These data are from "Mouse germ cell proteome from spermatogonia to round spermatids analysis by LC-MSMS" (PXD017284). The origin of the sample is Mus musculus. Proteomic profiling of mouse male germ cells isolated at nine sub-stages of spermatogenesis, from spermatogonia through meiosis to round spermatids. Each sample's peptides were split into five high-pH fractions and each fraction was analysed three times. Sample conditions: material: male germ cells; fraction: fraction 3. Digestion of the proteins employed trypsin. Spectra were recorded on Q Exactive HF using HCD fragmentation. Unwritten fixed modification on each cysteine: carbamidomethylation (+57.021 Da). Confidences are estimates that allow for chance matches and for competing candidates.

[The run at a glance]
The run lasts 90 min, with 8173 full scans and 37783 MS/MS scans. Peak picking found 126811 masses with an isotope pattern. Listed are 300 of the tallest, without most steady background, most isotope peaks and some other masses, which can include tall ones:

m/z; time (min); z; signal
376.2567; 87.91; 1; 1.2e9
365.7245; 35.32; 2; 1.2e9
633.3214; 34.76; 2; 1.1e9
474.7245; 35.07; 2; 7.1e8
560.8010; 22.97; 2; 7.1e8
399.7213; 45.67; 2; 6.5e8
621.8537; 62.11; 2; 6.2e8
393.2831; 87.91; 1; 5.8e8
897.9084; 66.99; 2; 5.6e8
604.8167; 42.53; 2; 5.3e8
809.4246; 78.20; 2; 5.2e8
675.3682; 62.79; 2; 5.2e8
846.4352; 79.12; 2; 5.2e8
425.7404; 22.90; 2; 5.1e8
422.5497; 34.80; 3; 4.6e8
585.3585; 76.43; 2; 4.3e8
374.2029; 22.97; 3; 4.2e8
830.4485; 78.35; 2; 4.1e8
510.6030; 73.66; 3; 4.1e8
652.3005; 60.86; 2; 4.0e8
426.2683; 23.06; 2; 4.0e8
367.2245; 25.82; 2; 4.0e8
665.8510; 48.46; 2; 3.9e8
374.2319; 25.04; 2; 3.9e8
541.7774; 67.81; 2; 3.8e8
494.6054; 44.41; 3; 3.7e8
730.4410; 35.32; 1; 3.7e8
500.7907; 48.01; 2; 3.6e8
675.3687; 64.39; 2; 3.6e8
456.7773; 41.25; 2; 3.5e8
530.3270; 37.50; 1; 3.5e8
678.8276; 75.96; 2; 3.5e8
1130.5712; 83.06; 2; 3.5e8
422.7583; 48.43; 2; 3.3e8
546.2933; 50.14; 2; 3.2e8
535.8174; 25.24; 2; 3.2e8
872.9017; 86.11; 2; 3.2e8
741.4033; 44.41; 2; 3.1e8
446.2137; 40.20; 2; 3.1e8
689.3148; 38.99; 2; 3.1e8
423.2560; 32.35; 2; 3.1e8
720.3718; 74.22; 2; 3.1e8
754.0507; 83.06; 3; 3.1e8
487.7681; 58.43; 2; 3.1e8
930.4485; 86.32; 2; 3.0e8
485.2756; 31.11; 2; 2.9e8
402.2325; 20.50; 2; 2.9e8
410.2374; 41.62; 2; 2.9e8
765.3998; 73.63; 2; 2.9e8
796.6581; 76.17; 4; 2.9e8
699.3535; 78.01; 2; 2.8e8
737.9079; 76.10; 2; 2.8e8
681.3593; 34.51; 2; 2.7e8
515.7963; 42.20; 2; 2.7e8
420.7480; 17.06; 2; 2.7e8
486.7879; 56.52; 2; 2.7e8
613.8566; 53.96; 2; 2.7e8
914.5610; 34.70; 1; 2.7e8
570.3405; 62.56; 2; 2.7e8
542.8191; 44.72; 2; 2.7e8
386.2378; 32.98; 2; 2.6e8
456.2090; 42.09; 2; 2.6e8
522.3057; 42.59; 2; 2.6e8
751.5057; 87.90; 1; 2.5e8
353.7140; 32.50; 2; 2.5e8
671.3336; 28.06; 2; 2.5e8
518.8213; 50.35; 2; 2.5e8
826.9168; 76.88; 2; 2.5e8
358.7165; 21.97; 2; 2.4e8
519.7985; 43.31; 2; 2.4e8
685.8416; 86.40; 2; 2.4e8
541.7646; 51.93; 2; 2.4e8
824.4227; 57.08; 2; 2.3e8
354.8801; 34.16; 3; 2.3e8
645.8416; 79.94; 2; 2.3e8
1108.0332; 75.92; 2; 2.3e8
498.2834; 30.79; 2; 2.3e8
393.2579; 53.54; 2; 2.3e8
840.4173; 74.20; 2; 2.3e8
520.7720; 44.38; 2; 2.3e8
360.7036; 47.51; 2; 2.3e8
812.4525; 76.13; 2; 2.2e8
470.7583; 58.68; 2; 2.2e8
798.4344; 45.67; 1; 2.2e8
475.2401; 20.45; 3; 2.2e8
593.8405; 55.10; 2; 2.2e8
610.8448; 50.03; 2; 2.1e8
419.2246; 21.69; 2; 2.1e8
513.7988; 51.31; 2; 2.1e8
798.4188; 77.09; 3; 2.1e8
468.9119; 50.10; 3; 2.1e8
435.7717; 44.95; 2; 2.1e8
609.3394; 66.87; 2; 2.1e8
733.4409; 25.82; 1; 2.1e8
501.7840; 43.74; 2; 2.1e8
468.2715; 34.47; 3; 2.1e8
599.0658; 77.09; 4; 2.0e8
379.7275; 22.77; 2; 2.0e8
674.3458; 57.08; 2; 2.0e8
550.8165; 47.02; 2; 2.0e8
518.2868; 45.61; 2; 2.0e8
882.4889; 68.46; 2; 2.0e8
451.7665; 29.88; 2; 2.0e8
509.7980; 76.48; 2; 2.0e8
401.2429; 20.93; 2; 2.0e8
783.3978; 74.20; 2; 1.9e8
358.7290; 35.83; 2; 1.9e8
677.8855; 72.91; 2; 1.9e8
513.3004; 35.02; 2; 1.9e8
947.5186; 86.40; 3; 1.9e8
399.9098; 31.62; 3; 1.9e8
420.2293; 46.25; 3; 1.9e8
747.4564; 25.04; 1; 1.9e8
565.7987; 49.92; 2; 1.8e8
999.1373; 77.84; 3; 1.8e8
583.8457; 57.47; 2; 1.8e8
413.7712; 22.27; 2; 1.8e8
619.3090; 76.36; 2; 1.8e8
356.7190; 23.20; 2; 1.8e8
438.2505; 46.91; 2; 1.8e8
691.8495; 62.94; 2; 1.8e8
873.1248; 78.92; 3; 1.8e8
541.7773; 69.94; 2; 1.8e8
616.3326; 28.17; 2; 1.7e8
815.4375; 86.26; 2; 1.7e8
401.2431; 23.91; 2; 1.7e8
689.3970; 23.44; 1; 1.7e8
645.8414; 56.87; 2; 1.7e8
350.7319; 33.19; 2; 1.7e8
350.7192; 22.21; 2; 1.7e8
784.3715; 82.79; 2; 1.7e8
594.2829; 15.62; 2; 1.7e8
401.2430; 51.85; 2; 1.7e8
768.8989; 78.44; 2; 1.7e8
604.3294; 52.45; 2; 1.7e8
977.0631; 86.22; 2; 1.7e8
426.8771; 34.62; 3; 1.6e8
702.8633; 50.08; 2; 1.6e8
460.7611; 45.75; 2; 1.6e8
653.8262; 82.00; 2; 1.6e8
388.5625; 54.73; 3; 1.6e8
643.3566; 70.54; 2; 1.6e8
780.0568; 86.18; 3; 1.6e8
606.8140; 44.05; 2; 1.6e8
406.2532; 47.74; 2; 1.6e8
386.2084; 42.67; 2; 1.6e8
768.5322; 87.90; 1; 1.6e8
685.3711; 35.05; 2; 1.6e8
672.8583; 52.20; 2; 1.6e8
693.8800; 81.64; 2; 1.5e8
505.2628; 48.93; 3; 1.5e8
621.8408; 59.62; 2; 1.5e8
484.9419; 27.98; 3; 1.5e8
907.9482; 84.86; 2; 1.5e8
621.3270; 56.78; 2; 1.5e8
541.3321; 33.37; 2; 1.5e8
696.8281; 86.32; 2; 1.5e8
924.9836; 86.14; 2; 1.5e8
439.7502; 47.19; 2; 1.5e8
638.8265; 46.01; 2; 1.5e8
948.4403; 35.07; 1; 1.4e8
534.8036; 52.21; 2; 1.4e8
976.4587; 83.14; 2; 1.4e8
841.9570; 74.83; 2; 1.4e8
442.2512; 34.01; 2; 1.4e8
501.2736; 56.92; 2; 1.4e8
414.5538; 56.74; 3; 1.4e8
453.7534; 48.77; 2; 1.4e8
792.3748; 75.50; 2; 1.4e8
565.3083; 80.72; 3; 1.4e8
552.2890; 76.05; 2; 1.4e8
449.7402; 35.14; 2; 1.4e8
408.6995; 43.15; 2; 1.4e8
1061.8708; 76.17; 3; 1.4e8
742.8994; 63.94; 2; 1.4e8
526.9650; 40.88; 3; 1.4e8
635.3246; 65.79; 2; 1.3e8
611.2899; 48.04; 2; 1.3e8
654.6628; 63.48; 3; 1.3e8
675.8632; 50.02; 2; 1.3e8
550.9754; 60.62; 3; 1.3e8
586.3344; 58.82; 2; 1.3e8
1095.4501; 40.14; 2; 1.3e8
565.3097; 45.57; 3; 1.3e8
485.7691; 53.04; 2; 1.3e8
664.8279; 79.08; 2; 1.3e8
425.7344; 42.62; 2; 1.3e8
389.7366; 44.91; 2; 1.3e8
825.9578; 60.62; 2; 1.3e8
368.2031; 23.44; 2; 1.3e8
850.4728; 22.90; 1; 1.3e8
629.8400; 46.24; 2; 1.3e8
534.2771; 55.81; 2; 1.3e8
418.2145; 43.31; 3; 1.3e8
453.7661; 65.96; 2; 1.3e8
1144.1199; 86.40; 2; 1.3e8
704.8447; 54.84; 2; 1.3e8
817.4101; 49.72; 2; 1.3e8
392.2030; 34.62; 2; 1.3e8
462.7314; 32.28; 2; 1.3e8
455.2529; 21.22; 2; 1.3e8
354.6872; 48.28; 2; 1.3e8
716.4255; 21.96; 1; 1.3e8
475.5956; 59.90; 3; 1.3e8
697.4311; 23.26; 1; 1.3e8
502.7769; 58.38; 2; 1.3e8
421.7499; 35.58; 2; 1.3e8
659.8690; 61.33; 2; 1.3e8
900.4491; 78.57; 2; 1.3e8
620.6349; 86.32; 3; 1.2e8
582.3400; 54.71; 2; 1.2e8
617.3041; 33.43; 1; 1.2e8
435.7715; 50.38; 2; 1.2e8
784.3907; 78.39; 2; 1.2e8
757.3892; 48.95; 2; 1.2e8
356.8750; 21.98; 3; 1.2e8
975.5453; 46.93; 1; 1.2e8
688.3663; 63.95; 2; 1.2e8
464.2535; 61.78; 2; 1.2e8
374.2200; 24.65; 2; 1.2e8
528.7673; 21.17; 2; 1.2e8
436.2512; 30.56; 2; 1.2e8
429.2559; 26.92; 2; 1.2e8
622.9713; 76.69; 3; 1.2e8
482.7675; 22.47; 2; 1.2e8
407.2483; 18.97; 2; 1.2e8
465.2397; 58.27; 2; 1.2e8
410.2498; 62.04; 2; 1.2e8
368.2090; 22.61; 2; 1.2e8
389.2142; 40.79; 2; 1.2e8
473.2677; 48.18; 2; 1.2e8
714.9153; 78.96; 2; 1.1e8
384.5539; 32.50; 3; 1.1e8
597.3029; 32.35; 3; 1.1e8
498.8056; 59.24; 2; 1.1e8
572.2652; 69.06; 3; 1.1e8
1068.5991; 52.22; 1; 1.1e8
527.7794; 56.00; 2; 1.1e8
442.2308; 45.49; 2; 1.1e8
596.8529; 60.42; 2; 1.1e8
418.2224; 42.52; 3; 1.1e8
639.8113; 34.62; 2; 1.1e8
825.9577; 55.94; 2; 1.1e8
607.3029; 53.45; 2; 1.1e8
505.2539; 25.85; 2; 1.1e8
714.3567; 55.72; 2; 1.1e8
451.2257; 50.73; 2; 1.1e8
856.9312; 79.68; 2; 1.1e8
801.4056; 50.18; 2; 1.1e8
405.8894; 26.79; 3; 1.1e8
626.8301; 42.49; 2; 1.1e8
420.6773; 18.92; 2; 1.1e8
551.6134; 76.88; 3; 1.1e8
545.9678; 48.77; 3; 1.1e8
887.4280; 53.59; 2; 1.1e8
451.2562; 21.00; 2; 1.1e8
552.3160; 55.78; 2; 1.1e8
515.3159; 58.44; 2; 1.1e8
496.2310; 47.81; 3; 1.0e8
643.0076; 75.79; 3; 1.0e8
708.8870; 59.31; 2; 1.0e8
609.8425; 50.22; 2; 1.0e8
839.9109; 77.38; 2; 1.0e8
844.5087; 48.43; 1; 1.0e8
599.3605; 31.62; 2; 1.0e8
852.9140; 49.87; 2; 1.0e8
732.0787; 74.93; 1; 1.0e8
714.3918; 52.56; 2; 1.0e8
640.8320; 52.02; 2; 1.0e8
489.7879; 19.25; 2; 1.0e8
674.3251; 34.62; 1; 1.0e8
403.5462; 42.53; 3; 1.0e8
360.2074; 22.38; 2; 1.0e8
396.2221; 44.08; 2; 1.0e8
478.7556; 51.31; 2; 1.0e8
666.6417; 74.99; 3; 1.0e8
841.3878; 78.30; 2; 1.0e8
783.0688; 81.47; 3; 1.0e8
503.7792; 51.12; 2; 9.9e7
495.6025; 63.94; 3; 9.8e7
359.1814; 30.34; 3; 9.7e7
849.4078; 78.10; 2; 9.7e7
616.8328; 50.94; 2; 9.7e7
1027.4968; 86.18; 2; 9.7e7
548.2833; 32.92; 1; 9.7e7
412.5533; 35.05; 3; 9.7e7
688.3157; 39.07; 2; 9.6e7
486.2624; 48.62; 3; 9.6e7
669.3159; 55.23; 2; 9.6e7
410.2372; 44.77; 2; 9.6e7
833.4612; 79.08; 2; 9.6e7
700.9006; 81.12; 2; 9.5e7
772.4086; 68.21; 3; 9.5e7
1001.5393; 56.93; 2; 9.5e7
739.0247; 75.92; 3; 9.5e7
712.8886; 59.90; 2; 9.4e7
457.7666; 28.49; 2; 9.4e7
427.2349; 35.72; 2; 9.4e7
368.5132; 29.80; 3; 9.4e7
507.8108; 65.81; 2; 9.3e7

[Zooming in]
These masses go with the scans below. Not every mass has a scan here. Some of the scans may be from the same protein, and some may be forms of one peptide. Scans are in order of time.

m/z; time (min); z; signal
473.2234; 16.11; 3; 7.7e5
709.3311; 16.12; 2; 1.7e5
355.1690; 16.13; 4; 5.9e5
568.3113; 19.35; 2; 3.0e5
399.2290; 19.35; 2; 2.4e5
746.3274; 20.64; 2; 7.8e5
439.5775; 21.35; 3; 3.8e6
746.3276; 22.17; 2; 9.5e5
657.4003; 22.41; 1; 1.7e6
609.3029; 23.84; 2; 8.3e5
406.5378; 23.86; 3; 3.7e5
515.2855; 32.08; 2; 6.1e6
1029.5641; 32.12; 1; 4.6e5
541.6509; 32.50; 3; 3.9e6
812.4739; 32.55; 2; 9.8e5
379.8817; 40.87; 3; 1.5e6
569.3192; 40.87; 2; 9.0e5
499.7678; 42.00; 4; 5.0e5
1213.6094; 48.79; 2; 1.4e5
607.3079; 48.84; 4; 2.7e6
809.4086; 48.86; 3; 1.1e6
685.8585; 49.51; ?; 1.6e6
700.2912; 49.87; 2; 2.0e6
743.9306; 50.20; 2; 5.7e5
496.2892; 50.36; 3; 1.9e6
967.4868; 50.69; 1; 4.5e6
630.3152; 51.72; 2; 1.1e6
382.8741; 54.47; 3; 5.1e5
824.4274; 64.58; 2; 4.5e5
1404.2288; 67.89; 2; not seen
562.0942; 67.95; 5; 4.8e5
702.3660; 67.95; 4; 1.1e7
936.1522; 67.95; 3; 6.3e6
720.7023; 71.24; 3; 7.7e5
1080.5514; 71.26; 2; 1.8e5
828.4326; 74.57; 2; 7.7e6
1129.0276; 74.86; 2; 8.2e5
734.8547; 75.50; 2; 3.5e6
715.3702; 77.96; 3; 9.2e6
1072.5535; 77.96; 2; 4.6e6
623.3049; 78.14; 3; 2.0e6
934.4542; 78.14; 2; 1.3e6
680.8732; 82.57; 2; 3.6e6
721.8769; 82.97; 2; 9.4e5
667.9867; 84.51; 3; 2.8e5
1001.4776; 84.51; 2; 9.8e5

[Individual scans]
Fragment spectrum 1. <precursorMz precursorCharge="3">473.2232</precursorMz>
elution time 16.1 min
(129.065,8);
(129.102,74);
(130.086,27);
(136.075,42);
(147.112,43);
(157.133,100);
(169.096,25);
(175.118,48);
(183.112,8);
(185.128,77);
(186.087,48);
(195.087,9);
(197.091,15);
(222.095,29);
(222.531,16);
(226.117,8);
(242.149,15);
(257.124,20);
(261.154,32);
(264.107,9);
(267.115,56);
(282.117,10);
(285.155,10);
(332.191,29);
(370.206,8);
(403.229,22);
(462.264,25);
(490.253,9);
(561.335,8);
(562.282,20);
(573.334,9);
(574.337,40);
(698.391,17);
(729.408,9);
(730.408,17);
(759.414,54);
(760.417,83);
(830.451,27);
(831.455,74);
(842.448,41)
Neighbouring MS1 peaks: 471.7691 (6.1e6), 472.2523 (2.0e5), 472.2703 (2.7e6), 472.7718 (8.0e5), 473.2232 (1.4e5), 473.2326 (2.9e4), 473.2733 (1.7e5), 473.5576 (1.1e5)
Peptide: MYSGHGSHVTSVR, secure
Protein: Echinoderm microtubule-associated protein-like 3 (Eml3, Q8VC03)
Fragment ions:
Y immonium	136.075
y1	175.118
int. SGH-H2O	264.107
a2	267.115
int. SGH	282.117
y4	462.264
y9²⁺	490.253
y5	561.335
y11²⁺	562.282
y6	698.391
y8	842.448
Another precursor seems to contribute: IAGQVAAANK/2 at m/z 471.77, with y1 147.112, b2 185.128, b3 242.149, y2 261.154, y3 332.191, b4 370.206, y4 403.229, y6 573.334

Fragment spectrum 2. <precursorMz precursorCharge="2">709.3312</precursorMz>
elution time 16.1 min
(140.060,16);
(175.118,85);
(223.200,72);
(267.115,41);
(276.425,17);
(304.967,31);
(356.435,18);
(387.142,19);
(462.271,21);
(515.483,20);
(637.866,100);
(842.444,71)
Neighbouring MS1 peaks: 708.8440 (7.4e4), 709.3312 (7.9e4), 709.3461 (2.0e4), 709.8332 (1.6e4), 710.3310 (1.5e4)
Same neutral mass as scan 1, at another charge and at about the same time. Recurring here: that scan's y1, y4 and y8.
Peptide: MYSGHGSHVTSVR, probable
Protein: Echinoderm microtubule-associated protein-like 3 (Eml3, Q8VC03)
Fragment ions:
y1	175.118
a2	267.115
y4	462.271
y8	842.444

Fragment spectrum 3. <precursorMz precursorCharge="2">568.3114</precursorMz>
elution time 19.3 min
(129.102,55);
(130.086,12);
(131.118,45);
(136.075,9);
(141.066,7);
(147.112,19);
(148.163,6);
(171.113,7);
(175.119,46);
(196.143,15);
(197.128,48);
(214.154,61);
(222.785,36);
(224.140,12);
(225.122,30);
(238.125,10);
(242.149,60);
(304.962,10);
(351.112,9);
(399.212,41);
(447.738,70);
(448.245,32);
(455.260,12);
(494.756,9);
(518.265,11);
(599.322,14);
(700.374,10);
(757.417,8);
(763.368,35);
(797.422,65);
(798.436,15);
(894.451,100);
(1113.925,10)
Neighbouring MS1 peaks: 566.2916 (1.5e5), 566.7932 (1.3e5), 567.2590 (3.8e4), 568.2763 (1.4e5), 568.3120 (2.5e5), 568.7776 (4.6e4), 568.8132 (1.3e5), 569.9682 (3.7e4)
Peptide: QLPPTTVSHR, secure
Protein: DNA-binding protein SMUBP-2 (Ighmbp2, P40694)
Fragment ions:
y1	175.119
a2	214.154
b2-H2O	224.140
b2-NH3	225.122
b2	242.149
y3	399.212
y8²⁺	447.738
y5	599.322
y6	700.374
y7	797.422

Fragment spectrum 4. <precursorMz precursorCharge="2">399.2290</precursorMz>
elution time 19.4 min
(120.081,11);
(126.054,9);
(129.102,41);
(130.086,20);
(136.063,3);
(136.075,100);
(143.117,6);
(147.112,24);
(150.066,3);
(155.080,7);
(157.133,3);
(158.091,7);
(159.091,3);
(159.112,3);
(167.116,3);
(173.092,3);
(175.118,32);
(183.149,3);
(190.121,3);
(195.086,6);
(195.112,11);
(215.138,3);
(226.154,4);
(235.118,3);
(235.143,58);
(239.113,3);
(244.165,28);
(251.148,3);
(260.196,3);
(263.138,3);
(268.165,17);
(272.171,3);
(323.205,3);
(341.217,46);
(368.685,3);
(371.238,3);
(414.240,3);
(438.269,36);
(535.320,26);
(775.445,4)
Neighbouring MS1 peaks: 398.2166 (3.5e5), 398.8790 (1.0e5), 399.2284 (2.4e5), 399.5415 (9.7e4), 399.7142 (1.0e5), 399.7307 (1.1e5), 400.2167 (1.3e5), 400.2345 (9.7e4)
Peptide: YVPPPPK, secure
Protein: Transmembrane protein 185B (Tmem185b, Q8R3R5)
Fragment ions:
y1-H2O	129.102
y1-NH3	130.086
Y immonium	136.075
y1	147.112
int. PP-CO	167.116
int. PP	195.112
y2-H2O	226.154
a2	235.143
y2	244.165
b2	263.138
y5²⁺	268.165
y3-H2O	323.205
y3	341.217
y4	438.269
y5	535.320

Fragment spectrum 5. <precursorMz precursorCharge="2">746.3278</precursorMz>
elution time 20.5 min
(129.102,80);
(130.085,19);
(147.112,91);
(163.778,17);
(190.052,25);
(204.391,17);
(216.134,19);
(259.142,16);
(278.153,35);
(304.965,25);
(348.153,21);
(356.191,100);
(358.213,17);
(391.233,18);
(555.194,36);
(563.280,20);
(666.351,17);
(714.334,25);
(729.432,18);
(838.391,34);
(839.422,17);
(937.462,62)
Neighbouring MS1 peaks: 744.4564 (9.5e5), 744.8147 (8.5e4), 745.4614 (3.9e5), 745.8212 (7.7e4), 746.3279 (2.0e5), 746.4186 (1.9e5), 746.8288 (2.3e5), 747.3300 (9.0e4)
Peptide: [Acetyl]-M[Oxidation]NNHVSSTPSTMK, secure
Protein: Fatty acid CoA ligase Acsl3 (Acsl3, Q9CZW4)
Fragment ions:
y1-H2O	129.102
y1-NH3	130.085
y1	147.112
b1	190.052
y2	278.153
b4	555.194
y5	563.280
p-CH4SO²⁺	714.334
y8	838.391
y9	937.462

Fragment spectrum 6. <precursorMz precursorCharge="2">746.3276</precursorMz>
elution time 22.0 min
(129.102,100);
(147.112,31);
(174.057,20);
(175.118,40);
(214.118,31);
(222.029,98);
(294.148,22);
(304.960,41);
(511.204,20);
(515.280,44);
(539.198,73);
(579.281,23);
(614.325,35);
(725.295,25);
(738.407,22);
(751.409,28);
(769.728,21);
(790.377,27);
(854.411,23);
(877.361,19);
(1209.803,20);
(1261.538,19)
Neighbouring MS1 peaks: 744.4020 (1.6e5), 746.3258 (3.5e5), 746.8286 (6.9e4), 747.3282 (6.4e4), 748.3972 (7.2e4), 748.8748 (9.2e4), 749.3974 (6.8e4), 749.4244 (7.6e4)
Peptide: [Acetyl]-MNNHVSSTPSTM[Oxidation]K, secure
Protein: Fatty acid CoA ligase Acsl3 (Acsl3, Q9CZW4)
Fragment ions:
y1-H2O	129.102
y1	147.112
b1	174.057
y2	294.148
a4	511.204
y5-CH4SO	515.280
b4	539.198
y5	579.281
b6	725.295

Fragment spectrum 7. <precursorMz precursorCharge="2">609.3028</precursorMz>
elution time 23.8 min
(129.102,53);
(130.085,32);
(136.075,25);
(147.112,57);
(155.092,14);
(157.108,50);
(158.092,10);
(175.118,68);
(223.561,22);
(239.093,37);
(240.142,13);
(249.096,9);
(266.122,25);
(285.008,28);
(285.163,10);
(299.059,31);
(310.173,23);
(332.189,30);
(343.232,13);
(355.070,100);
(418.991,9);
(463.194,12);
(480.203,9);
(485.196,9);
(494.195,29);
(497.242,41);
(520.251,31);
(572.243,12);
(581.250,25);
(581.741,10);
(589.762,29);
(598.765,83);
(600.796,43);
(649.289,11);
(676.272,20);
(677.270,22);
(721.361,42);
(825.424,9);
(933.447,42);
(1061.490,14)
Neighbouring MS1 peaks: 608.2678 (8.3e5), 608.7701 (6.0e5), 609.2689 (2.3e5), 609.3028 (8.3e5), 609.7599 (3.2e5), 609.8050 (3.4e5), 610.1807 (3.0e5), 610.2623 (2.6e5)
Peptide: RQPDITNSMR, secure
Protein: Cyclin-A2 (Ccna2, P51943)
Fragment ions:
y1-H2O	157.108
y1-NH3	158.092
y1	175.118
b2	285.163
b4	497.242
p-NH3²⁺	600.796
y6	721.361
b7	825.424
y8	933.447
y9	1061.490

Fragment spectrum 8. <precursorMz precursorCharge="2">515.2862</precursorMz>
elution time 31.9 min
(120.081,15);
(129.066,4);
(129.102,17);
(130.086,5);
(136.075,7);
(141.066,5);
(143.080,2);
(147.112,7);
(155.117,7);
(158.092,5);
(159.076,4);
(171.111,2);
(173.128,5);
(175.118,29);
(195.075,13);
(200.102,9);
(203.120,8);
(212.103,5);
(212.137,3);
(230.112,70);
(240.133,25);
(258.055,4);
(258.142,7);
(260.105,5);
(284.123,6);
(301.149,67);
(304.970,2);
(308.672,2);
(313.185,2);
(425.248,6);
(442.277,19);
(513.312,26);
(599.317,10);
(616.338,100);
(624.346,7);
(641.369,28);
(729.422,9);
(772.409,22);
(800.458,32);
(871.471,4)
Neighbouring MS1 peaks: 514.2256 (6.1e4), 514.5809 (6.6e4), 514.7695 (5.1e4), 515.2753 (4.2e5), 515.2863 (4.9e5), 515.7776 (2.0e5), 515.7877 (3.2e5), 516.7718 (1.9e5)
Peptide: TQAIPGSSLR, probable
Protein: Fidgetin-like protein 1 (Fignl1, Q8BPY9)
Fragment ions:
y1-NH3	158.092
y1	175.118
int. QA	200.102
b2-H2O	212.103
b2	230.112
b3-NH3	284.123
b3	301.149
y6²⁺	308.672
int. QAI	313.185
y6-NH3	599.317
y6	616.338
y7	729.422
y8	800.458

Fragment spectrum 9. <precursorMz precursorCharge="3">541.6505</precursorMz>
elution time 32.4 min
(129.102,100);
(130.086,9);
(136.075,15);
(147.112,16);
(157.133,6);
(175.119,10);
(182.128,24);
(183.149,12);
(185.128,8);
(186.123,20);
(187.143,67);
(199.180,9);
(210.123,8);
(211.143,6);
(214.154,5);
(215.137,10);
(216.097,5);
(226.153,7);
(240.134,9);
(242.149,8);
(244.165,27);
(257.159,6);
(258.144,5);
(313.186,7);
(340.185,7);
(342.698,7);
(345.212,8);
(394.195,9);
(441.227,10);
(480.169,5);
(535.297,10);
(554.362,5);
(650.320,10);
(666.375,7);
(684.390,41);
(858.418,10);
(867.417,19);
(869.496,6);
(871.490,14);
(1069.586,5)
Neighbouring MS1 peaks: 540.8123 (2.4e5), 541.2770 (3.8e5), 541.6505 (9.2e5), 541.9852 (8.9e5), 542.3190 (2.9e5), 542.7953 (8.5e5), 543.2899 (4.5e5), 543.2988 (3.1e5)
Peptide: KQLALAEGKPIETPK, secure
Protein: Methionine--tRNA ligase, cytoplasmic (Mars1, Q68FL6)
Fragment ions:
y1-H2O	129.102
y1-NH3	130.086
y1	147.112
y2-H2O	226.153
b2-NH3	240.134
y2	244.165
b2	257.159
int. QLA	313.186
int. PIE	340.185
y6²⁺	342.698
y3	345.212
y10²⁺	535.297
b5	554.362
y6-H2O	666.375
y6	684.390
y10	1069.586

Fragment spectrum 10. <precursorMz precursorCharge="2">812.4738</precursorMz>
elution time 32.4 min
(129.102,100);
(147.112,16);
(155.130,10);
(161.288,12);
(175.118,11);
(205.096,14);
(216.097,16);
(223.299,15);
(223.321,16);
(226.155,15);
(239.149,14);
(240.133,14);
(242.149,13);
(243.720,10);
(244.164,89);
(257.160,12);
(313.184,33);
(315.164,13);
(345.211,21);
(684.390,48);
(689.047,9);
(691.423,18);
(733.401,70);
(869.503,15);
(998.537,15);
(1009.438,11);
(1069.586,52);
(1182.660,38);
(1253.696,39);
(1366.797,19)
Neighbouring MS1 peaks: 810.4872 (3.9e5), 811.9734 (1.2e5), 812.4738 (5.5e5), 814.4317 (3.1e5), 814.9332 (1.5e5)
Peptide: KQLALAEGKPIETPK selected as M+1, secure
Protein: Methionine--tRNA ligase, cytoplasmic (Mars1, Q68FL6)
Fragment ions:
y1-H2O	129.102
y1	147.112
y2-H2O	226.155
b2-H2O	239.149
b2-NH3	240.133
int. QL	242.149
y2	244.164
b2	257.160
int. QLA	313.184
int. EGK	315.164
y3	345.211
y6	684.390
y8	869.503
y9	998.537
y10	1069.586
y11	1182.660
y12	1253.696
y13	1366.797

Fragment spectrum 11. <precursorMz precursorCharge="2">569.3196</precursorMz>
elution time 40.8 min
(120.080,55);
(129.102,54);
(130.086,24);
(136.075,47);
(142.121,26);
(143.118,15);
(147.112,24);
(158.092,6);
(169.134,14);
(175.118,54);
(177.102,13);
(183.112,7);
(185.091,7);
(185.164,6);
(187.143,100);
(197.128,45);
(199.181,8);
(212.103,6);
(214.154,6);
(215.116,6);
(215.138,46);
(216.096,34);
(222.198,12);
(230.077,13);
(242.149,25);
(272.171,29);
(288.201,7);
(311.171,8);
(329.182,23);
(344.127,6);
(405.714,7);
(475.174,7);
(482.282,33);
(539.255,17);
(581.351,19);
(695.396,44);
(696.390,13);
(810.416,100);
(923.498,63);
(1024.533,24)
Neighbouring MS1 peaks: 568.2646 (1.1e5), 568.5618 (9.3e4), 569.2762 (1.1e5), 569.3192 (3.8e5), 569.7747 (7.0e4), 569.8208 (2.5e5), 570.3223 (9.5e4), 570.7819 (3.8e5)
Peptide: ITLN[Deamidated]NVGHLR, secure
Protein: G-protein-signaling modulator 1 (Gpsm1, Q6IR34)
Fragment ions:
y1-NH3	158.092
y1	175.118
a2	187.143
b2-H2O	197.128
b2	215.138
int. N[Deamidated]N	230.077
y2	288.201
y7²⁺	405.714
y4	482.282
y5	581.351
y6	695.396
y7	810.416
y8	923.498
y9	1024.533

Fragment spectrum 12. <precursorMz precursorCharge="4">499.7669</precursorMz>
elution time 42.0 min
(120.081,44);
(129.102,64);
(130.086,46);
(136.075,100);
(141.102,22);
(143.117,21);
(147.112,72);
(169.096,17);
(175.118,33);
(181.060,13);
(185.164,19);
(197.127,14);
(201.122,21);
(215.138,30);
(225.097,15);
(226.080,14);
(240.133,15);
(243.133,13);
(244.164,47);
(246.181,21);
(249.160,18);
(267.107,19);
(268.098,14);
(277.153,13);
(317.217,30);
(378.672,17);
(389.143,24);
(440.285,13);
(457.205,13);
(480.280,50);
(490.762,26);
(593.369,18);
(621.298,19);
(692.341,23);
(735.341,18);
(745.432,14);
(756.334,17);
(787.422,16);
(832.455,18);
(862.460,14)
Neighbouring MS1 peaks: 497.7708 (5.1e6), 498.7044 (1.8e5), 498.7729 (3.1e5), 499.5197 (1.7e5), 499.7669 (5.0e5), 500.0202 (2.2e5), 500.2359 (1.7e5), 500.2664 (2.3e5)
Peptide: DISHSVVSPAAVSPAHPVPK selected as M+1, probable
Protein: Methionine aminopeptidase 1D, mitochondrial (Metap1d, Q9CPW9)
Fragment ions:
y1-H2O	129.102
y1-NH3	130.086
y1	147.112
a2	201.122
int. PAA	240.133
y2	244.164
y4	440.285
b6-H2O	621.298
y7	745.432

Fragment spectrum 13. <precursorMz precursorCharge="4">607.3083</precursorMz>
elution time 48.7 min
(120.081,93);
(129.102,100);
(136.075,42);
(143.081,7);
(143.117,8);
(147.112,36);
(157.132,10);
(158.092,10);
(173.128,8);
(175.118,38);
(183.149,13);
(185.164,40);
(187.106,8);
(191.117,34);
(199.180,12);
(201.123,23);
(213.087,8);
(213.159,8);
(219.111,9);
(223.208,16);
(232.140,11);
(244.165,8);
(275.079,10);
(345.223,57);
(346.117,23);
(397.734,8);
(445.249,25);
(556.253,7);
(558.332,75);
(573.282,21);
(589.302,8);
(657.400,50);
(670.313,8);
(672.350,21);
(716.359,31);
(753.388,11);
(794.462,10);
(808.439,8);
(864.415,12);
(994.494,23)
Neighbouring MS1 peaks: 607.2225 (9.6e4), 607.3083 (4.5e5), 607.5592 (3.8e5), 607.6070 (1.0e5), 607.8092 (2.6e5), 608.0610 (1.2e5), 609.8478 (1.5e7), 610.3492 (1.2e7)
Peptide: KVCNAVSPDKDVDGFHVINVGR, probable
Protein: Bifunctional methylenetetrahydrofolate dehydrogenase/cyclohydrolase, mitochondrial (Mthfd2, P18155)
Fragment ions:
F immonium	120.081
y1-NH3	158.092
y1	175.118
y2	232.140
int. CNA	346.117
y7²⁺	397.734
y4	445.249
b5-NH3	556.253
y5	558.332
b5	573.282
y6	657.400
b6	672.350
y7	794.462

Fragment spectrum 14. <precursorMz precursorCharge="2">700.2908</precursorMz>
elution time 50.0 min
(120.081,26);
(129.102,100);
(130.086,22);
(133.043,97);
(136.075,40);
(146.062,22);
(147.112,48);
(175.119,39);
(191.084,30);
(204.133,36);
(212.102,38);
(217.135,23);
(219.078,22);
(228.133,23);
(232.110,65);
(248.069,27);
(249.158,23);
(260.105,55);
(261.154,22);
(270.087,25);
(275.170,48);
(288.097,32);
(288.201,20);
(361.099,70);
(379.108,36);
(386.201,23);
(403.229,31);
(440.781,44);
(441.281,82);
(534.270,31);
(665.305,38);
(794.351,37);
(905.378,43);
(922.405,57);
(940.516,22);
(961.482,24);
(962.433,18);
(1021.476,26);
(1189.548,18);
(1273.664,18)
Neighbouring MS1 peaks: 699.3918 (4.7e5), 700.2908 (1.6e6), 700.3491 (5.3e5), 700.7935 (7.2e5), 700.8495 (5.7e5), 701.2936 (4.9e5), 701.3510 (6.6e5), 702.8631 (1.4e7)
Peptide: MSCVQEMMQAGK, secure
Protein: Fidgetin-like protein 1 (Fignl1, Q8BPY9)
Fragment ions:
y1-H2O	129.102
y1-NH3	130.086
C(cam) immonium	133.043
y1	147.112
a2	191.084
y2	204.133
b2	219.078
y3	275.170
b3-H2O	361.099
b3	379.108
y4-NH3	386.201
y4	403.229
y5	534.270
y6	665.305
y7	794.351
y8-NH3	905.378
y8	922.405
y9	1021.476

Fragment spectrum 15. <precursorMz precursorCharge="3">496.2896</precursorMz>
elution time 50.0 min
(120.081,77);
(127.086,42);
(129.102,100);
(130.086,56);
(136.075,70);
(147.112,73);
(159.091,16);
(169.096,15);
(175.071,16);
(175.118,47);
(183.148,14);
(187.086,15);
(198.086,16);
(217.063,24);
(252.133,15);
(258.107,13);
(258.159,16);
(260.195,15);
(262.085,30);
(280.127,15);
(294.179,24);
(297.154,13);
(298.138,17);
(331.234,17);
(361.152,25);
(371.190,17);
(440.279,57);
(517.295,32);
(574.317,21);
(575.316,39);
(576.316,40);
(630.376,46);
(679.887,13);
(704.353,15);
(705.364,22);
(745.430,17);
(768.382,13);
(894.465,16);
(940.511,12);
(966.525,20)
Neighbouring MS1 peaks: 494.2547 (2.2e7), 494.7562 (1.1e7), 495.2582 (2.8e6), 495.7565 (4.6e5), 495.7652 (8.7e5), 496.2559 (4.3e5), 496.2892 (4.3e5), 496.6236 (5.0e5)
Peptide: KVLRPEELEVFK, probable
Protein: Bifunctional methylenetetrahydrofolate dehydrogenase/cyclohydrolase, mitochondrial (Mthfd2, P18155)
Fragment ions:
F immonium	120.081
y1-H2O	129.102
y1-NH3	130.086
y1	147.112
y2	294.179
y11²⁺	679.887

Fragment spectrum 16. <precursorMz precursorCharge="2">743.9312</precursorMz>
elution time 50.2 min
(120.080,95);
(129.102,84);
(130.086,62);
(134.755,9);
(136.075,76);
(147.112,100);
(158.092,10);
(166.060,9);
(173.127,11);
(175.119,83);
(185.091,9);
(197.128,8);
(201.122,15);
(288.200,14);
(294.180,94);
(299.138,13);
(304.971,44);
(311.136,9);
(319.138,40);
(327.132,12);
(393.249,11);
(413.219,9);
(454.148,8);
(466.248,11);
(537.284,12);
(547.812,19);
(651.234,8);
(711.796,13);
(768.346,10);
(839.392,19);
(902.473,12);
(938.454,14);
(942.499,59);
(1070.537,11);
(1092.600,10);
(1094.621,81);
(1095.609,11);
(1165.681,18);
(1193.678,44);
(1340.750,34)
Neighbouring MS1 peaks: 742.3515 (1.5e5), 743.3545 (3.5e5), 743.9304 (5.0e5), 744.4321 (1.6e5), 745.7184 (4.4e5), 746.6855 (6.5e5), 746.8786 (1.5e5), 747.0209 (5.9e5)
Peptide: KVLRPEELEVFK, probable
Protein: Bifunctional methylenetetrahydrofolate dehydrogenase/cyclohydrolase, mitochondrial (Mthfd2, P18155)
Fragment ions:
F immonium	120.080
y1-H2O	129.102
y1-NH3	130.086
y1	147.112
y2	294.180
y3	393.249
b9²⁺	547.812
b9	1094.621
b10	1193.678
b11	1340.750

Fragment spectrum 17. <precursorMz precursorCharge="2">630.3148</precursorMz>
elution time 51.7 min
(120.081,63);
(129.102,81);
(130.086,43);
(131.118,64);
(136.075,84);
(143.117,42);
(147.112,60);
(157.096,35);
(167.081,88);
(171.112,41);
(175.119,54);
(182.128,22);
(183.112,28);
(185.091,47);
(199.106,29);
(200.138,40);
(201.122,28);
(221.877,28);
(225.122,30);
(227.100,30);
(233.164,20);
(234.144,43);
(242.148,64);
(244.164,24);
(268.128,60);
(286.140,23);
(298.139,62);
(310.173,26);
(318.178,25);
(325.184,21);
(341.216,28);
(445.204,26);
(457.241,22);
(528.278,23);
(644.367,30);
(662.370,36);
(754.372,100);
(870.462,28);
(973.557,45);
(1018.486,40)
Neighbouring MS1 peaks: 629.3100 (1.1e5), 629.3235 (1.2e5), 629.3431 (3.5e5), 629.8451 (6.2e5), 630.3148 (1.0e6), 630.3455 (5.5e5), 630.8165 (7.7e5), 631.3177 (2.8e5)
Peptide: IQTYPEAFYK, secure
Protein: G2/M phase-specific E3 ubiquitin-protein ligase (G2e3, Q5RJY2)
Fragment ions:
F immonium	120.081
y1-H2O	129.102
y1-NH3	130.086
Y immonium	136.075
y1	147.112
b2-NH3	225.122
b2	242.148
int. PEA	298.139
y2	310.173
b3-H2O	325.184
int. PEAF	445.204
y3	457.241
y4	528.278
y6	754.372
y8	1018.486

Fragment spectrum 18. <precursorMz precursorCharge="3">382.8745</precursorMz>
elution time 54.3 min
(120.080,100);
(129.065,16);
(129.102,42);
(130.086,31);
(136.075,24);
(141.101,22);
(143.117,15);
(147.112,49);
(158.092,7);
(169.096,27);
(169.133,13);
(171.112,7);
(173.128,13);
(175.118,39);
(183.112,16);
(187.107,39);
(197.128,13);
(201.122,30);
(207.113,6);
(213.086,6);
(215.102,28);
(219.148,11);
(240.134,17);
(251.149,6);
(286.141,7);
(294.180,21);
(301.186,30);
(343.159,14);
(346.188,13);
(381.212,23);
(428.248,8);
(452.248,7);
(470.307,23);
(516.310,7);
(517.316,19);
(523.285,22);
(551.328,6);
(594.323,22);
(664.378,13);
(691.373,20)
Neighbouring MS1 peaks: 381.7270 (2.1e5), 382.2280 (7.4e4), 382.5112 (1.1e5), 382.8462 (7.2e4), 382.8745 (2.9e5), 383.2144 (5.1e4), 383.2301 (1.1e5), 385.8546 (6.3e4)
Peptide: GAVDIPAAASFK, secure
Protein: Bifunctional purine biosynthesis protein ATIC (Atic, Q9CWJ9)
Fragment ions:
F immonium	120.080
b2	129.065
y1-H2O	129.102
y1-NH3	130.086
int. PA-CO	141.101
int. AV-CO	143.117
y1	147.112
int. PA	169.096
int. AV	171.112
int. VD-CO	187.107
int. VD	215.102
int. PAA	240.134
int. AVD	286.141
y2	294.180
b4	343.159
y7²⁺	346.188
y3	381.212
y4	452.248
y5	523.285
y6	594.323
y7	691.373

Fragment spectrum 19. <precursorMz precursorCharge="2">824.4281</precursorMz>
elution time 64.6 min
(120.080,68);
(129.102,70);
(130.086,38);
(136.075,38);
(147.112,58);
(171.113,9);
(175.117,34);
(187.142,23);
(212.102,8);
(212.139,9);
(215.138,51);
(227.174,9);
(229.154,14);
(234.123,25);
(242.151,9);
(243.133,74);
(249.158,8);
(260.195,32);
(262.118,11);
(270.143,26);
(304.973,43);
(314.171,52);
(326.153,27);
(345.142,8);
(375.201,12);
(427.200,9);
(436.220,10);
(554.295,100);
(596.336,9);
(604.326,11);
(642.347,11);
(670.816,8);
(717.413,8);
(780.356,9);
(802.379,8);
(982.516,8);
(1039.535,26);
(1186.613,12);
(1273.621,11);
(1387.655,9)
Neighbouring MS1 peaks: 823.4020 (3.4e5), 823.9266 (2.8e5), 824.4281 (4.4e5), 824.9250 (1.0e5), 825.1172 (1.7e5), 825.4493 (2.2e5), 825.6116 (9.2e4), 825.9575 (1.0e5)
Peptide: LEAFFGHQLSQEIK selected as M+1, secure
Protein: NACHT, LRR and PYD domains-containing protein 4C (Nlrp4c, Q3TKR3) (or a close relative)
Fragment ions:
F immonium	120.080
y1-H2O	129.102
y1-NH3	130.086
y1	147.112
a2	215.138
b2	243.133
y2	260.195
b3	314.171
y5	604.326
y6	717.413
b7	802.379
y8	982.516
y9	1039.535
y10	1186.613
b12	1387.655

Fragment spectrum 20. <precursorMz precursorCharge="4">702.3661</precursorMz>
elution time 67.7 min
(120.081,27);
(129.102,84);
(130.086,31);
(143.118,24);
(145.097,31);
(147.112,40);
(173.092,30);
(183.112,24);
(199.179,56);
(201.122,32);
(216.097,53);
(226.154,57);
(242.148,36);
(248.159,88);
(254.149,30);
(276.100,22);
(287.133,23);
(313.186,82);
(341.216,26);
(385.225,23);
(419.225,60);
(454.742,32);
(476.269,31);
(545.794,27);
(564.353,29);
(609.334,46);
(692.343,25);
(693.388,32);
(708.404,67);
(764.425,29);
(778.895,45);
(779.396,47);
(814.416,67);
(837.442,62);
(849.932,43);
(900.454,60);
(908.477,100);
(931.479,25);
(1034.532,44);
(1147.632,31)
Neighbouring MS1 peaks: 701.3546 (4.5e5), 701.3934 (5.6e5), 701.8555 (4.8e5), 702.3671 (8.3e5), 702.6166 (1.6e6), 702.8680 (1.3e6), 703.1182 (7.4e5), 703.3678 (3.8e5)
Peptide: GSPKPAAVEAVTAAGSQHIQTLTDEVTK, secure
Protein: Methionine--tRNA ligase, cytoplasmic (Mars1, Q68FL6)
Fragment ions:
y1-H2O	129.102
y1-NH3	130.086
int. TA-CO	145.097
y1	147.112
int. TA	173.092
int. VT-H2O	183.112
int. VT	201.122
int. SQ	216.097
int. PK	226.154
int. IQ	242.148
y2	248.159
int. AAGS	287.133
int. SPK	313.186
b9²⁺	419.225
b10²⁺	454.742
y4	476.269
b12-H2O²⁺	545.794
b7	609.334
y6	692.343
b8	708.404
y14²⁺	778.895
y14²⁺+i	779.396
y15²⁺	814.416
b9	837.442
y16²⁺	849.932
y17²⁺	900.454
b10	908.477
y9	1034.532

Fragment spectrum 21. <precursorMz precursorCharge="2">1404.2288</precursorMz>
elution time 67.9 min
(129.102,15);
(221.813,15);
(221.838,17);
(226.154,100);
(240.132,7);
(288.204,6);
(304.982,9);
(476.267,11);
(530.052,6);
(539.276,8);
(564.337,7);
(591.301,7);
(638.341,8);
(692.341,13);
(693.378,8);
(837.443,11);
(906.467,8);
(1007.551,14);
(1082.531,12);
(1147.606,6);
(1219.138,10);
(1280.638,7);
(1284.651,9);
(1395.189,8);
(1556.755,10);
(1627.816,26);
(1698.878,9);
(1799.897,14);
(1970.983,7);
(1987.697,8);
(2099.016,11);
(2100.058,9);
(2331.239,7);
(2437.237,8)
Peptide: GSPKPAAVEAVTAAGSQHIQTLTDEVTK selected as M+1, probable
Protein: Methionine--tRNA ligase, cytoplasmic (Mars1, Q68FL6)
Fragment ions:
y1-H2O	129.102
int. PAA	240.132
y4	476.267
int. PAAVEA	539.276
y5	591.301
y6	692.341
b9	837.443
y8	906.467
b11	1007.551
y10	1147.606
y24²⁺	1219.138
y11	1284.651
p-NH3²⁺	1395.189
y14	1556.755
y15	1627.816
y16	1698.878
y17	1799.897
y20	2099.016
y24	2437.237

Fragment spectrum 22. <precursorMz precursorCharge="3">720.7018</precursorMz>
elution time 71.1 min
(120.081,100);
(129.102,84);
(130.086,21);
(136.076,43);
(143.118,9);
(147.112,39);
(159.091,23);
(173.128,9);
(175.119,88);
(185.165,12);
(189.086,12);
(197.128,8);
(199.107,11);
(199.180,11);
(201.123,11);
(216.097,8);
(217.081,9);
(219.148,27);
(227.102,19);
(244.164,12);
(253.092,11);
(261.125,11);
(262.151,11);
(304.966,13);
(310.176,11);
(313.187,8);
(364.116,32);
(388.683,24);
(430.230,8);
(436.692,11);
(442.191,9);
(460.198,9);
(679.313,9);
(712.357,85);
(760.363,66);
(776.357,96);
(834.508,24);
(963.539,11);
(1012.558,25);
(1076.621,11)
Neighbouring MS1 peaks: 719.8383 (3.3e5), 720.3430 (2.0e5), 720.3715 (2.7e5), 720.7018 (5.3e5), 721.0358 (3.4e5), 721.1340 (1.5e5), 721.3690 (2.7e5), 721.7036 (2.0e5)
Peptide: GDTSVLKPTLMAAVPEIM[Oxidation]DR, probable; or GDTSVLKPTLM[Oxidation]AAVPEIMDR, outside chance
Protein: Fatty acid CoA ligase Acsl3 (Acsl3, Q9CZW4)
Fragment ions for the first candidate:
y1	175.119
y6²⁺	388.683
b5-H2O	442.191
b5	460.198
y5	679.313
y6-CH4SO	712.357
y6	776.357
b10	1012.558

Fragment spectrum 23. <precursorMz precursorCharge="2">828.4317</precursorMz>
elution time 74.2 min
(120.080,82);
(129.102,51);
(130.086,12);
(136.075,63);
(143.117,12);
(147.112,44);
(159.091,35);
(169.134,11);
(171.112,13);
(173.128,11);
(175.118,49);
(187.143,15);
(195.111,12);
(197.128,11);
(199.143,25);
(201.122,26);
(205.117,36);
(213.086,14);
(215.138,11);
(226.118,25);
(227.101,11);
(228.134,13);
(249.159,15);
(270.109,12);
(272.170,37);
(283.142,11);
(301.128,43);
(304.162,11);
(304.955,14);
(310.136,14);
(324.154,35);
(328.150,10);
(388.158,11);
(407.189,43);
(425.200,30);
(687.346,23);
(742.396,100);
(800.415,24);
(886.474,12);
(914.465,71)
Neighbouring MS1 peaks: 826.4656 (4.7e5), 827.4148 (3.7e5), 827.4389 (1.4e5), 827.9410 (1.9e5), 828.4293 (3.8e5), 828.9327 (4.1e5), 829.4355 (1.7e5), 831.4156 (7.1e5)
Peptide: YHSVSLLNPPETLSV, probable
Protein: Cyclin-A2 (Ccna2, P51943)
Fragment ions:
Y immonium	136.075
y2	205.117
b2	301.128
int. PET-H2O	310.136
int. PPE	324.154
int. PET	328.150
b3	388.158
int. PPET	425.200
b6	687.346
y7	742.396
b7	800.415
a8	886.474
b8	914.465

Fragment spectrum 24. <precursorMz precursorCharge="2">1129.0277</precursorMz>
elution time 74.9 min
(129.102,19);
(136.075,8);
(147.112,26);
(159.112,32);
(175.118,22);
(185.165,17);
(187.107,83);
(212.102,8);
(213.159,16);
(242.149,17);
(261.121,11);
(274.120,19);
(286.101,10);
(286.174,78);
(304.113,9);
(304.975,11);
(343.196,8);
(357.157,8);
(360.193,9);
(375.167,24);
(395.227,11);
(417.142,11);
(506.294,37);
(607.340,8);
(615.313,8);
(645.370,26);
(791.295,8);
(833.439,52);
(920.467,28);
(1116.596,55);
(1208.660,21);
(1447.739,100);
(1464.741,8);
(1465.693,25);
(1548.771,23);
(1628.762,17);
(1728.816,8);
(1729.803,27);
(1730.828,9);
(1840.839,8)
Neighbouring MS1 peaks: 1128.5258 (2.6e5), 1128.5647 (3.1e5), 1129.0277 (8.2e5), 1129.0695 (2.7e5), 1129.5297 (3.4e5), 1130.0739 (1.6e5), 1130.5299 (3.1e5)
Peptide: ESSMCLTPSFPVSPETPYVK selected as M+1, probable
Protein: Tensin-3 (Tns3, Q5SSZ5)
Fragment ions:
y1-H2O	129.102
Y immonium	136.075
y1	147.112
int. VS-CO	159.112
int. VS	187.107
int. PY	261.121
int. CL	274.120
b3-H2O	286.101
b3	304.113
int. CLT-H2O	357.157
int. PYV	360.193
int. CLT	375.167
b4-H2O	417.142
y4	506.294
y5	607.340
int. PSFPVS	615.313
b7-H2O	791.295
y7	833.439
y8	920.467
y10	1116.596
y13	1447.739
y14	1548.771

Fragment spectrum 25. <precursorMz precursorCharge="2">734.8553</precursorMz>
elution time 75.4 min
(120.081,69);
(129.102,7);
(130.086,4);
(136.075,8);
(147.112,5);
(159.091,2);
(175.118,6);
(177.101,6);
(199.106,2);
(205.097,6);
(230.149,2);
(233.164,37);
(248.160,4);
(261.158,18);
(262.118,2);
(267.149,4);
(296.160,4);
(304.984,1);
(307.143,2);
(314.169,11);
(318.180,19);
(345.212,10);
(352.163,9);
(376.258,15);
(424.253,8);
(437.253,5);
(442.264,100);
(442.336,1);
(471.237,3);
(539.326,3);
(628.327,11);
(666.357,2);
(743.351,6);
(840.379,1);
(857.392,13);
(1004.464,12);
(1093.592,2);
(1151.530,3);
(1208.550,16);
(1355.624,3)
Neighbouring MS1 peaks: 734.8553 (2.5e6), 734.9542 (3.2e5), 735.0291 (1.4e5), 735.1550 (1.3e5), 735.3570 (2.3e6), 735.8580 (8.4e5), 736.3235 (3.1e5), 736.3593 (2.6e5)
Peptide: IFGFFNDGEPPTK, secure
Protein: Protein FAM118B (Fam118b, Q8C569)
Fragment ions:
F immonium	120.081
y1-H2O	129.102
y1-NH3	130.086
y1	147.112
int. FG-CO	177.101
int. PT	199.106
int. FG	205.097
y2-H2O	230.149
a2	233.164
y2	248.160
b2	261.158
int. FN	262.118
int. PPT	296.160
b3	318.180
y3	345.212
int. FGF	352.163
y4-H2O	424.253
y4	442.264
y6	628.327
y7	743.351
y8	857.392
y9	1004.464
y10	1151.530
y11	1208.550
y12	1355.624

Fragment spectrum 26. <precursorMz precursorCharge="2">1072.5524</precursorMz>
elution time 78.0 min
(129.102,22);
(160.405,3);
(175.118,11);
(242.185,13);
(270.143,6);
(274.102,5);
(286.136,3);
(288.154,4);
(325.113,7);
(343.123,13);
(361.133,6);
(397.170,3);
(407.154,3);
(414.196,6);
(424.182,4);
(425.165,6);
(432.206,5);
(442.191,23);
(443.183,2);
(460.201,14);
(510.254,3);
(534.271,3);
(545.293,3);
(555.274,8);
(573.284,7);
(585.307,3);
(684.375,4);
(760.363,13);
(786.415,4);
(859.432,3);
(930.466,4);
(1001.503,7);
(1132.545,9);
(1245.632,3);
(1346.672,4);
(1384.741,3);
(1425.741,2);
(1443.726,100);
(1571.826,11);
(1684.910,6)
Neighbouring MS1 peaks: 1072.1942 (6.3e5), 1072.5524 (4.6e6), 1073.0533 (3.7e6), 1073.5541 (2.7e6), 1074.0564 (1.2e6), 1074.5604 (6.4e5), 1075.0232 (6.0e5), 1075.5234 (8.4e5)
Against scan 22, the neutral mass is about 15.99 Da lighter. Shared peaks include scan 22's b5 and y1. Shifted by that mass: that scan's y6 to 760.363.
Peptide: GDTSVLKPTLMAAVPEIMDR, secure
Protein: Fatty acid CoA ligase Acsl3 (Acsl3, Q9CZW4)
Fragment ions:
y1	175.118
int. LK	242.185
int. TSV-H2O	270.143
b3	274.102
int. TSV	288.154
b4-H2O	343.123
b4	361.133
a5	432.206
b5-H2O	442.191
b5	460.201
y4	534.271
a6	545.293
b6-H2O	555.274
b6	573.284
int. PTLMAA	585.307
y6	760.363
y14²⁺	786.415
y7	859.432
y8	930.466
y9	1001.503
y10	1132.545
y11	1245.632
y12	1346.672
b14	1384.741
y13	1443.726
y14	1571.826
y15	1684.910

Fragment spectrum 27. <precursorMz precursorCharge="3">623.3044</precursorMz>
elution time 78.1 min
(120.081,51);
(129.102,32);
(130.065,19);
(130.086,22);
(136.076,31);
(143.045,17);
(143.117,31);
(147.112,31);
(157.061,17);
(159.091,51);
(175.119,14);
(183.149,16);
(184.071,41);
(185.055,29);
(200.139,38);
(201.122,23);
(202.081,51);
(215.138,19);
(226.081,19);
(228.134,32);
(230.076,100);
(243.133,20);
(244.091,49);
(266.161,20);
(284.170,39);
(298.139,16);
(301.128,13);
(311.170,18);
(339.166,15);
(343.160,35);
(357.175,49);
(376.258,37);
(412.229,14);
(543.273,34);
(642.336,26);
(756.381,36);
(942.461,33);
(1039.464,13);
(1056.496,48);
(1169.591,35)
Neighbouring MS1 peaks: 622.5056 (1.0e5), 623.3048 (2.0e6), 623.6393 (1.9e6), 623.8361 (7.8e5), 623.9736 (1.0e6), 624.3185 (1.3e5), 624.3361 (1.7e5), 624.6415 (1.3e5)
Peptide: NDIENILNWNVMQHK, secure
Protein: Cytoplasmic aconitate hydratase (Aco1, P28271)
Fragment ions:
y1-H2O	129.102
y1-NH3	130.086
y1	147.112
W immonium	159.091
int. NI-CO	200.139
a2	202.081
int. IE-CO	215.138
int. EN-H2O	226.081
int. NI	228.134
b2	230.076
int. IE	243.133
int. EN	244.091
y2-H2O	266.161
y2	284.170
int. NW	301.128
int. IEN-H2O	339.166
b3	343.160
int. IEN	357.175
y3	412.229
y4	543.273
y5	642.336
y6	756.381
y7	942.461
y8	1056.496
y9	1169.591

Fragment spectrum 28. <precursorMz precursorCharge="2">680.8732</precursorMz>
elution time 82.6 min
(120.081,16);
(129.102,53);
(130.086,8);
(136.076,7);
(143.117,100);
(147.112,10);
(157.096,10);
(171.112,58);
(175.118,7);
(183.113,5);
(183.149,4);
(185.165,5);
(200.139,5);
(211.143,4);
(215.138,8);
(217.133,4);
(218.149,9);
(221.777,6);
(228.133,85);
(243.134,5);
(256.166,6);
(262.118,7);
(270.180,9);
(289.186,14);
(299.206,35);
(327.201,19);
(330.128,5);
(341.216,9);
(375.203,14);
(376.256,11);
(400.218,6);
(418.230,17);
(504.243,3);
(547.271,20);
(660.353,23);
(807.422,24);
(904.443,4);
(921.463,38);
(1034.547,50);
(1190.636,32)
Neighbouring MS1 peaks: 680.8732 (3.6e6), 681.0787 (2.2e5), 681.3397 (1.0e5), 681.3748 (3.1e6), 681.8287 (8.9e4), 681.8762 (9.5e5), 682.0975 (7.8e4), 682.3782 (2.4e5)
Peptide: AVGVLNFLEEAAK, secure
Protein: tRNA pseudouridine synthase-like 1 (Pusl1, A2ADA5)
Fragment ions:
F immonium	120.081
y1-H2O	129.102
y1-NH3	130.086
a2	143.117
y1	147.112
int. VG	157.096
b2	171.112
a3	200.139
int. LE-CO	215.138
y2	218.149
b3	228.133
int. LE	243.134
int. VGV	256.166
int. NF	262.118
int. GVL	270.180
y3	289.186
a4	299.206
b4	327.201
int. EEA	330.128
int. LNF	375.203
y4-H2O	400.218
y4	418.230
int. NFLE	504.243
y5	547.271
y6	660.353
y7	807.422
y8-NH3	904.443
y8	921.463
y9	1034.547
y11	1190.636

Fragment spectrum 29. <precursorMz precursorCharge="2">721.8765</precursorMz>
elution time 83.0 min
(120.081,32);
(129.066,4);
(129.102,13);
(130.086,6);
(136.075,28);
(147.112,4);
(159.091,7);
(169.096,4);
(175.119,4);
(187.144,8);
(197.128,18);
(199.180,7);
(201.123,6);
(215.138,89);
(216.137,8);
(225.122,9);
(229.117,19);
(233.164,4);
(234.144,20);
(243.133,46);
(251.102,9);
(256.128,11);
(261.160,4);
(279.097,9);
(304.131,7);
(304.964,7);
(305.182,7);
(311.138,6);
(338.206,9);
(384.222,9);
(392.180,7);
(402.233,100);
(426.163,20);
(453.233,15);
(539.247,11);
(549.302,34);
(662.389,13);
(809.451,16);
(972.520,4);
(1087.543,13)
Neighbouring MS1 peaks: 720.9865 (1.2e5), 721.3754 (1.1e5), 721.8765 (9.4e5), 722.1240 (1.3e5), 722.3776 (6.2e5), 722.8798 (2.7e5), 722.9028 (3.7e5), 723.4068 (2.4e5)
Peptide: ELIDYFIFPASK, secure
Protein: Ubiquitin carboxyl-terminal hydrolase 9Y (Usp9y, F8VPU6)
Fragment ions:
F immonium	120.081
y1-H2O	129.102
y1-NH3	130.086
Y immonium	136.075
y1	147.112
int. PA	169.096
int. ID-CO	201.123
a2	215.138
y2-H2O	216.137
b2-H2O	225.122
int. ID	229.117
int. FI-CO	233.164
y2	234.144
b2	243.133
int. DY-CO	251.102
int. PAS	256.128
int. FI	261.160
int. DY	279.097
y3	305.182
int. YF	311.138
b3-H2O	338.206
y4-H2O	384.222
int. IDY	392.180
y4	402.233
int. DYF	426.163
b4-H2O	453.233
int. IDYF	539.247
y5	549.302
y6	662.389
y7	809.451
y8	972.520
y9	1087.543

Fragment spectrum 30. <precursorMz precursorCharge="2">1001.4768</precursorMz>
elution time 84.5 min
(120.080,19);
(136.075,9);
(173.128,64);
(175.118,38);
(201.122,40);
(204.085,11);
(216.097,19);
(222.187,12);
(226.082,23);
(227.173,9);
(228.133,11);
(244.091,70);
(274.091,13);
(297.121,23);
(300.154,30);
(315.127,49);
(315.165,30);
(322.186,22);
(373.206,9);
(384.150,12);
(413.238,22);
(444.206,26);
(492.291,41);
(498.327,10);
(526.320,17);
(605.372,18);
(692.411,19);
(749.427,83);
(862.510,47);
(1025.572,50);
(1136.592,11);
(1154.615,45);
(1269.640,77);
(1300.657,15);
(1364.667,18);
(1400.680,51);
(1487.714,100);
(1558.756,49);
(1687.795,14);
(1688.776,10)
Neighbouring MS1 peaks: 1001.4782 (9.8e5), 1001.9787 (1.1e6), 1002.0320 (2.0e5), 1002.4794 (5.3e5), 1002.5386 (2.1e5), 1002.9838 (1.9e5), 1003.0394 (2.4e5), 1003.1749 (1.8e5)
Peptide: SLNEASMDEYLGSLGLFR, secure
Protein: UDP-N-acetylglucosamine transferase subunit ALG13 (Alg13, Q9D8C3)
Fragment ions:
F immonium	120.080
Y immonium	136.075
a2	173.128
y1	175.118
b2	201.122
int. NE-CO	216.097
int. NE-H2O	226.082
int. LN	228.133
int. NE	244.091
int. NEA	315.127
b3	315.165
y2	322.186
b4	444.206
y4	492.291
y5	605.372
y6	692.411
y7	749.427
y8	862.510
y9	1025.572
y10	1154.615
y11	1269.640
y12	1400.680
y13	1487.714
y14	1558.756
y15	1687.795

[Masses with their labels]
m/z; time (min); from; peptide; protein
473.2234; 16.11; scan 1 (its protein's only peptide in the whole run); MYSGHGSHVTSVR; Eml3 (rests on one peptide)
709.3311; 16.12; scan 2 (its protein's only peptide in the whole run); MYSGHGSHVTSVR; Eml3 (rests on one peptide)
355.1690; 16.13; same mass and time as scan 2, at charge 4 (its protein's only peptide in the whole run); MYSGHGSHVTSVR; Eml3 (rests on one peptide)
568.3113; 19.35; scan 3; QLPPTTVSHR; Ighmbp2
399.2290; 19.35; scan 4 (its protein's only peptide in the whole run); YVPPPPK; Tmem185b (rests on one peptide)
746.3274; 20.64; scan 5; [Acetyl]-M[Oxidation]NNHVSSTPSTMK; Acsl3
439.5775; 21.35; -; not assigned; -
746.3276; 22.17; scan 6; [Acetyl]-MNNHVSSTPSTM[Oxidation]K; Acsl3
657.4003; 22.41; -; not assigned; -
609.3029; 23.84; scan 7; RQPDITNSMR; Ccna2
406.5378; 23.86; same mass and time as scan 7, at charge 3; RQPDITNSMR; Ccna2
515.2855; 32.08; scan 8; TQAIPGSSLR; Fignl1
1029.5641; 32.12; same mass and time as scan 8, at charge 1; TQAIPGSSLR; Fignl1
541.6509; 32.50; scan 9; KQLALAEGKPIETPK; Mars1
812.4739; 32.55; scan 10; KQLALAEGKPIETPK selected as M+1; Mars1
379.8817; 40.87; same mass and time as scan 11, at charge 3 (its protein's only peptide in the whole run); ITLN[Deamidated]NVGHLR; Gpsm1 (rests on one peptide)
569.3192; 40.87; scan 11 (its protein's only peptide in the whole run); ITLN[Deamidated]NVGHLR; Gpsm1 (rests on one peptide)
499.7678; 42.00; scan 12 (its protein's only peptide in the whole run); DISHSVVSPAAVSPAHPVPK selected as M+1; Metap1d (rests on one peptide)
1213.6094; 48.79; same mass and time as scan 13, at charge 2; KVCNAVSPDKDVDGFHVINVGR; Mthfd2
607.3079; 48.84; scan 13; KVCNAVSPDKDVDGFHVINVGR; Mthfd2
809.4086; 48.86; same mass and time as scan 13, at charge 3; KVCNAVSPDKDVDGFHVINVGR; Mthfd2
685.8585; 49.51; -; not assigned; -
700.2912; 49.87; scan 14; MSCVQEMMQAGK; Fignl1
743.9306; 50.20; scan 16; KVLRPEELEVFK; Mthfd2
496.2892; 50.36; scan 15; KVLRPEELEVFK; Mthfd2
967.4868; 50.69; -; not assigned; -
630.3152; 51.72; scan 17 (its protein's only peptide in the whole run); IQTYPEAFYK; G2e3 (rests on one peptide)
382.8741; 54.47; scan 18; GAVDIPAAASFK; Atic
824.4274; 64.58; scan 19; LEAFFGHQLSQEIK selected as M+1; Nlrp4c (or a close relative)
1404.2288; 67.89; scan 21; GSPKPAAVEAVTAAGSQHIQTLTDEVTK selected as M+1; Mars1
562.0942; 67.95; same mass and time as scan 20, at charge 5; GSPKPAAVEAVTAAGSQHIQTLTDEVTK; Mars1
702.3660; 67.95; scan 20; GSPKPAAVEAVTAAGSQHIQTLTDEVTK; Mars1
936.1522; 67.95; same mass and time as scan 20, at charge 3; GSPKPAAVEAVTAAGSQHIQTLTDEVTK; Mars1
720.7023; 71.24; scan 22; GDTSVLKPTLMAAVPEIM[Oxidation]DR (site uncertain); Acsl3
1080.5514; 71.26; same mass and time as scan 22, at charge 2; GDTSVLKPTLMAAVPEIM[Oxidation]DR (site uncertain); Acsl3
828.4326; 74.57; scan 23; YHSVSLLNPPETLSV; Ccna2
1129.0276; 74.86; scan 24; ESSMCLTPSFPVSPETPYVK selected as M+1; Tns3
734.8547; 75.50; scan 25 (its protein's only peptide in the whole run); IFGFFNDGEPPTK; Fam118b (rests on one peptide)
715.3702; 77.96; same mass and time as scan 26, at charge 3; GDTSVLKPTLMAAVPEIMDR; Acsl3
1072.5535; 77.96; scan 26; GDTSVLKPTLMAAVPEIMDR; Acsl3
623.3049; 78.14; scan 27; NDIENILNWNVMQHK; Aco1
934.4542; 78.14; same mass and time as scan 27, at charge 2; NDIENILNWNVMQHK; Aco1
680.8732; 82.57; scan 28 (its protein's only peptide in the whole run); AVGVLNFLEEAAK; Pusl1 (rests on one peptide)
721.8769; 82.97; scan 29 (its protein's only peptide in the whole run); ELIDYFIFPASK; Usp9y (rests on one peptide)
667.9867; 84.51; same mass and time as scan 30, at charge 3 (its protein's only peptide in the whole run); SLNEASMDEYLGSLGLFR; Alg13 (rests on one peptide)
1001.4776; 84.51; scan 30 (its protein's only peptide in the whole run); SLNEASMDEYLGSLGLFR; Alg13 (rests on one peptide)

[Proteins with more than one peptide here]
- Scans 5, 6, 22 and 26: 2 peptides of Fatty acid CoA ligase Acsl3 (Acsl3, Q9CZW4). These scans cover residues 1-13 and 370-389 of its 720 residues.
- Scans 7 and 23: 2 peptides of Cyclin-A2 (Ccna2, P51943). These scans cover residues 192-201 and 408-422 of its 422 residues.
- Scans 8 and 14: 2 peptides of Fidgetin-like protein 1 (Fignl1, Q8BPY9). These scans cover residues 119-130 and 180-189 of its 683 residues.
- Scans 9, 10, 20 and 21: 2 peptides of Methionine--tRNA ligase, cytoplasmic (Mars1, Q68FL6). These scans cover residues 826-853 and 883-897 of its 902 residues.
- Scans 13, 15 and 16: 2 peptides of Bifunctional methylenetetrahydrofolate dehydrogenase/cyclohydrolase, mitochondrial (Mthfd2, P18155). These scans cover residues 143-164 and 330-341 of its 350 residues.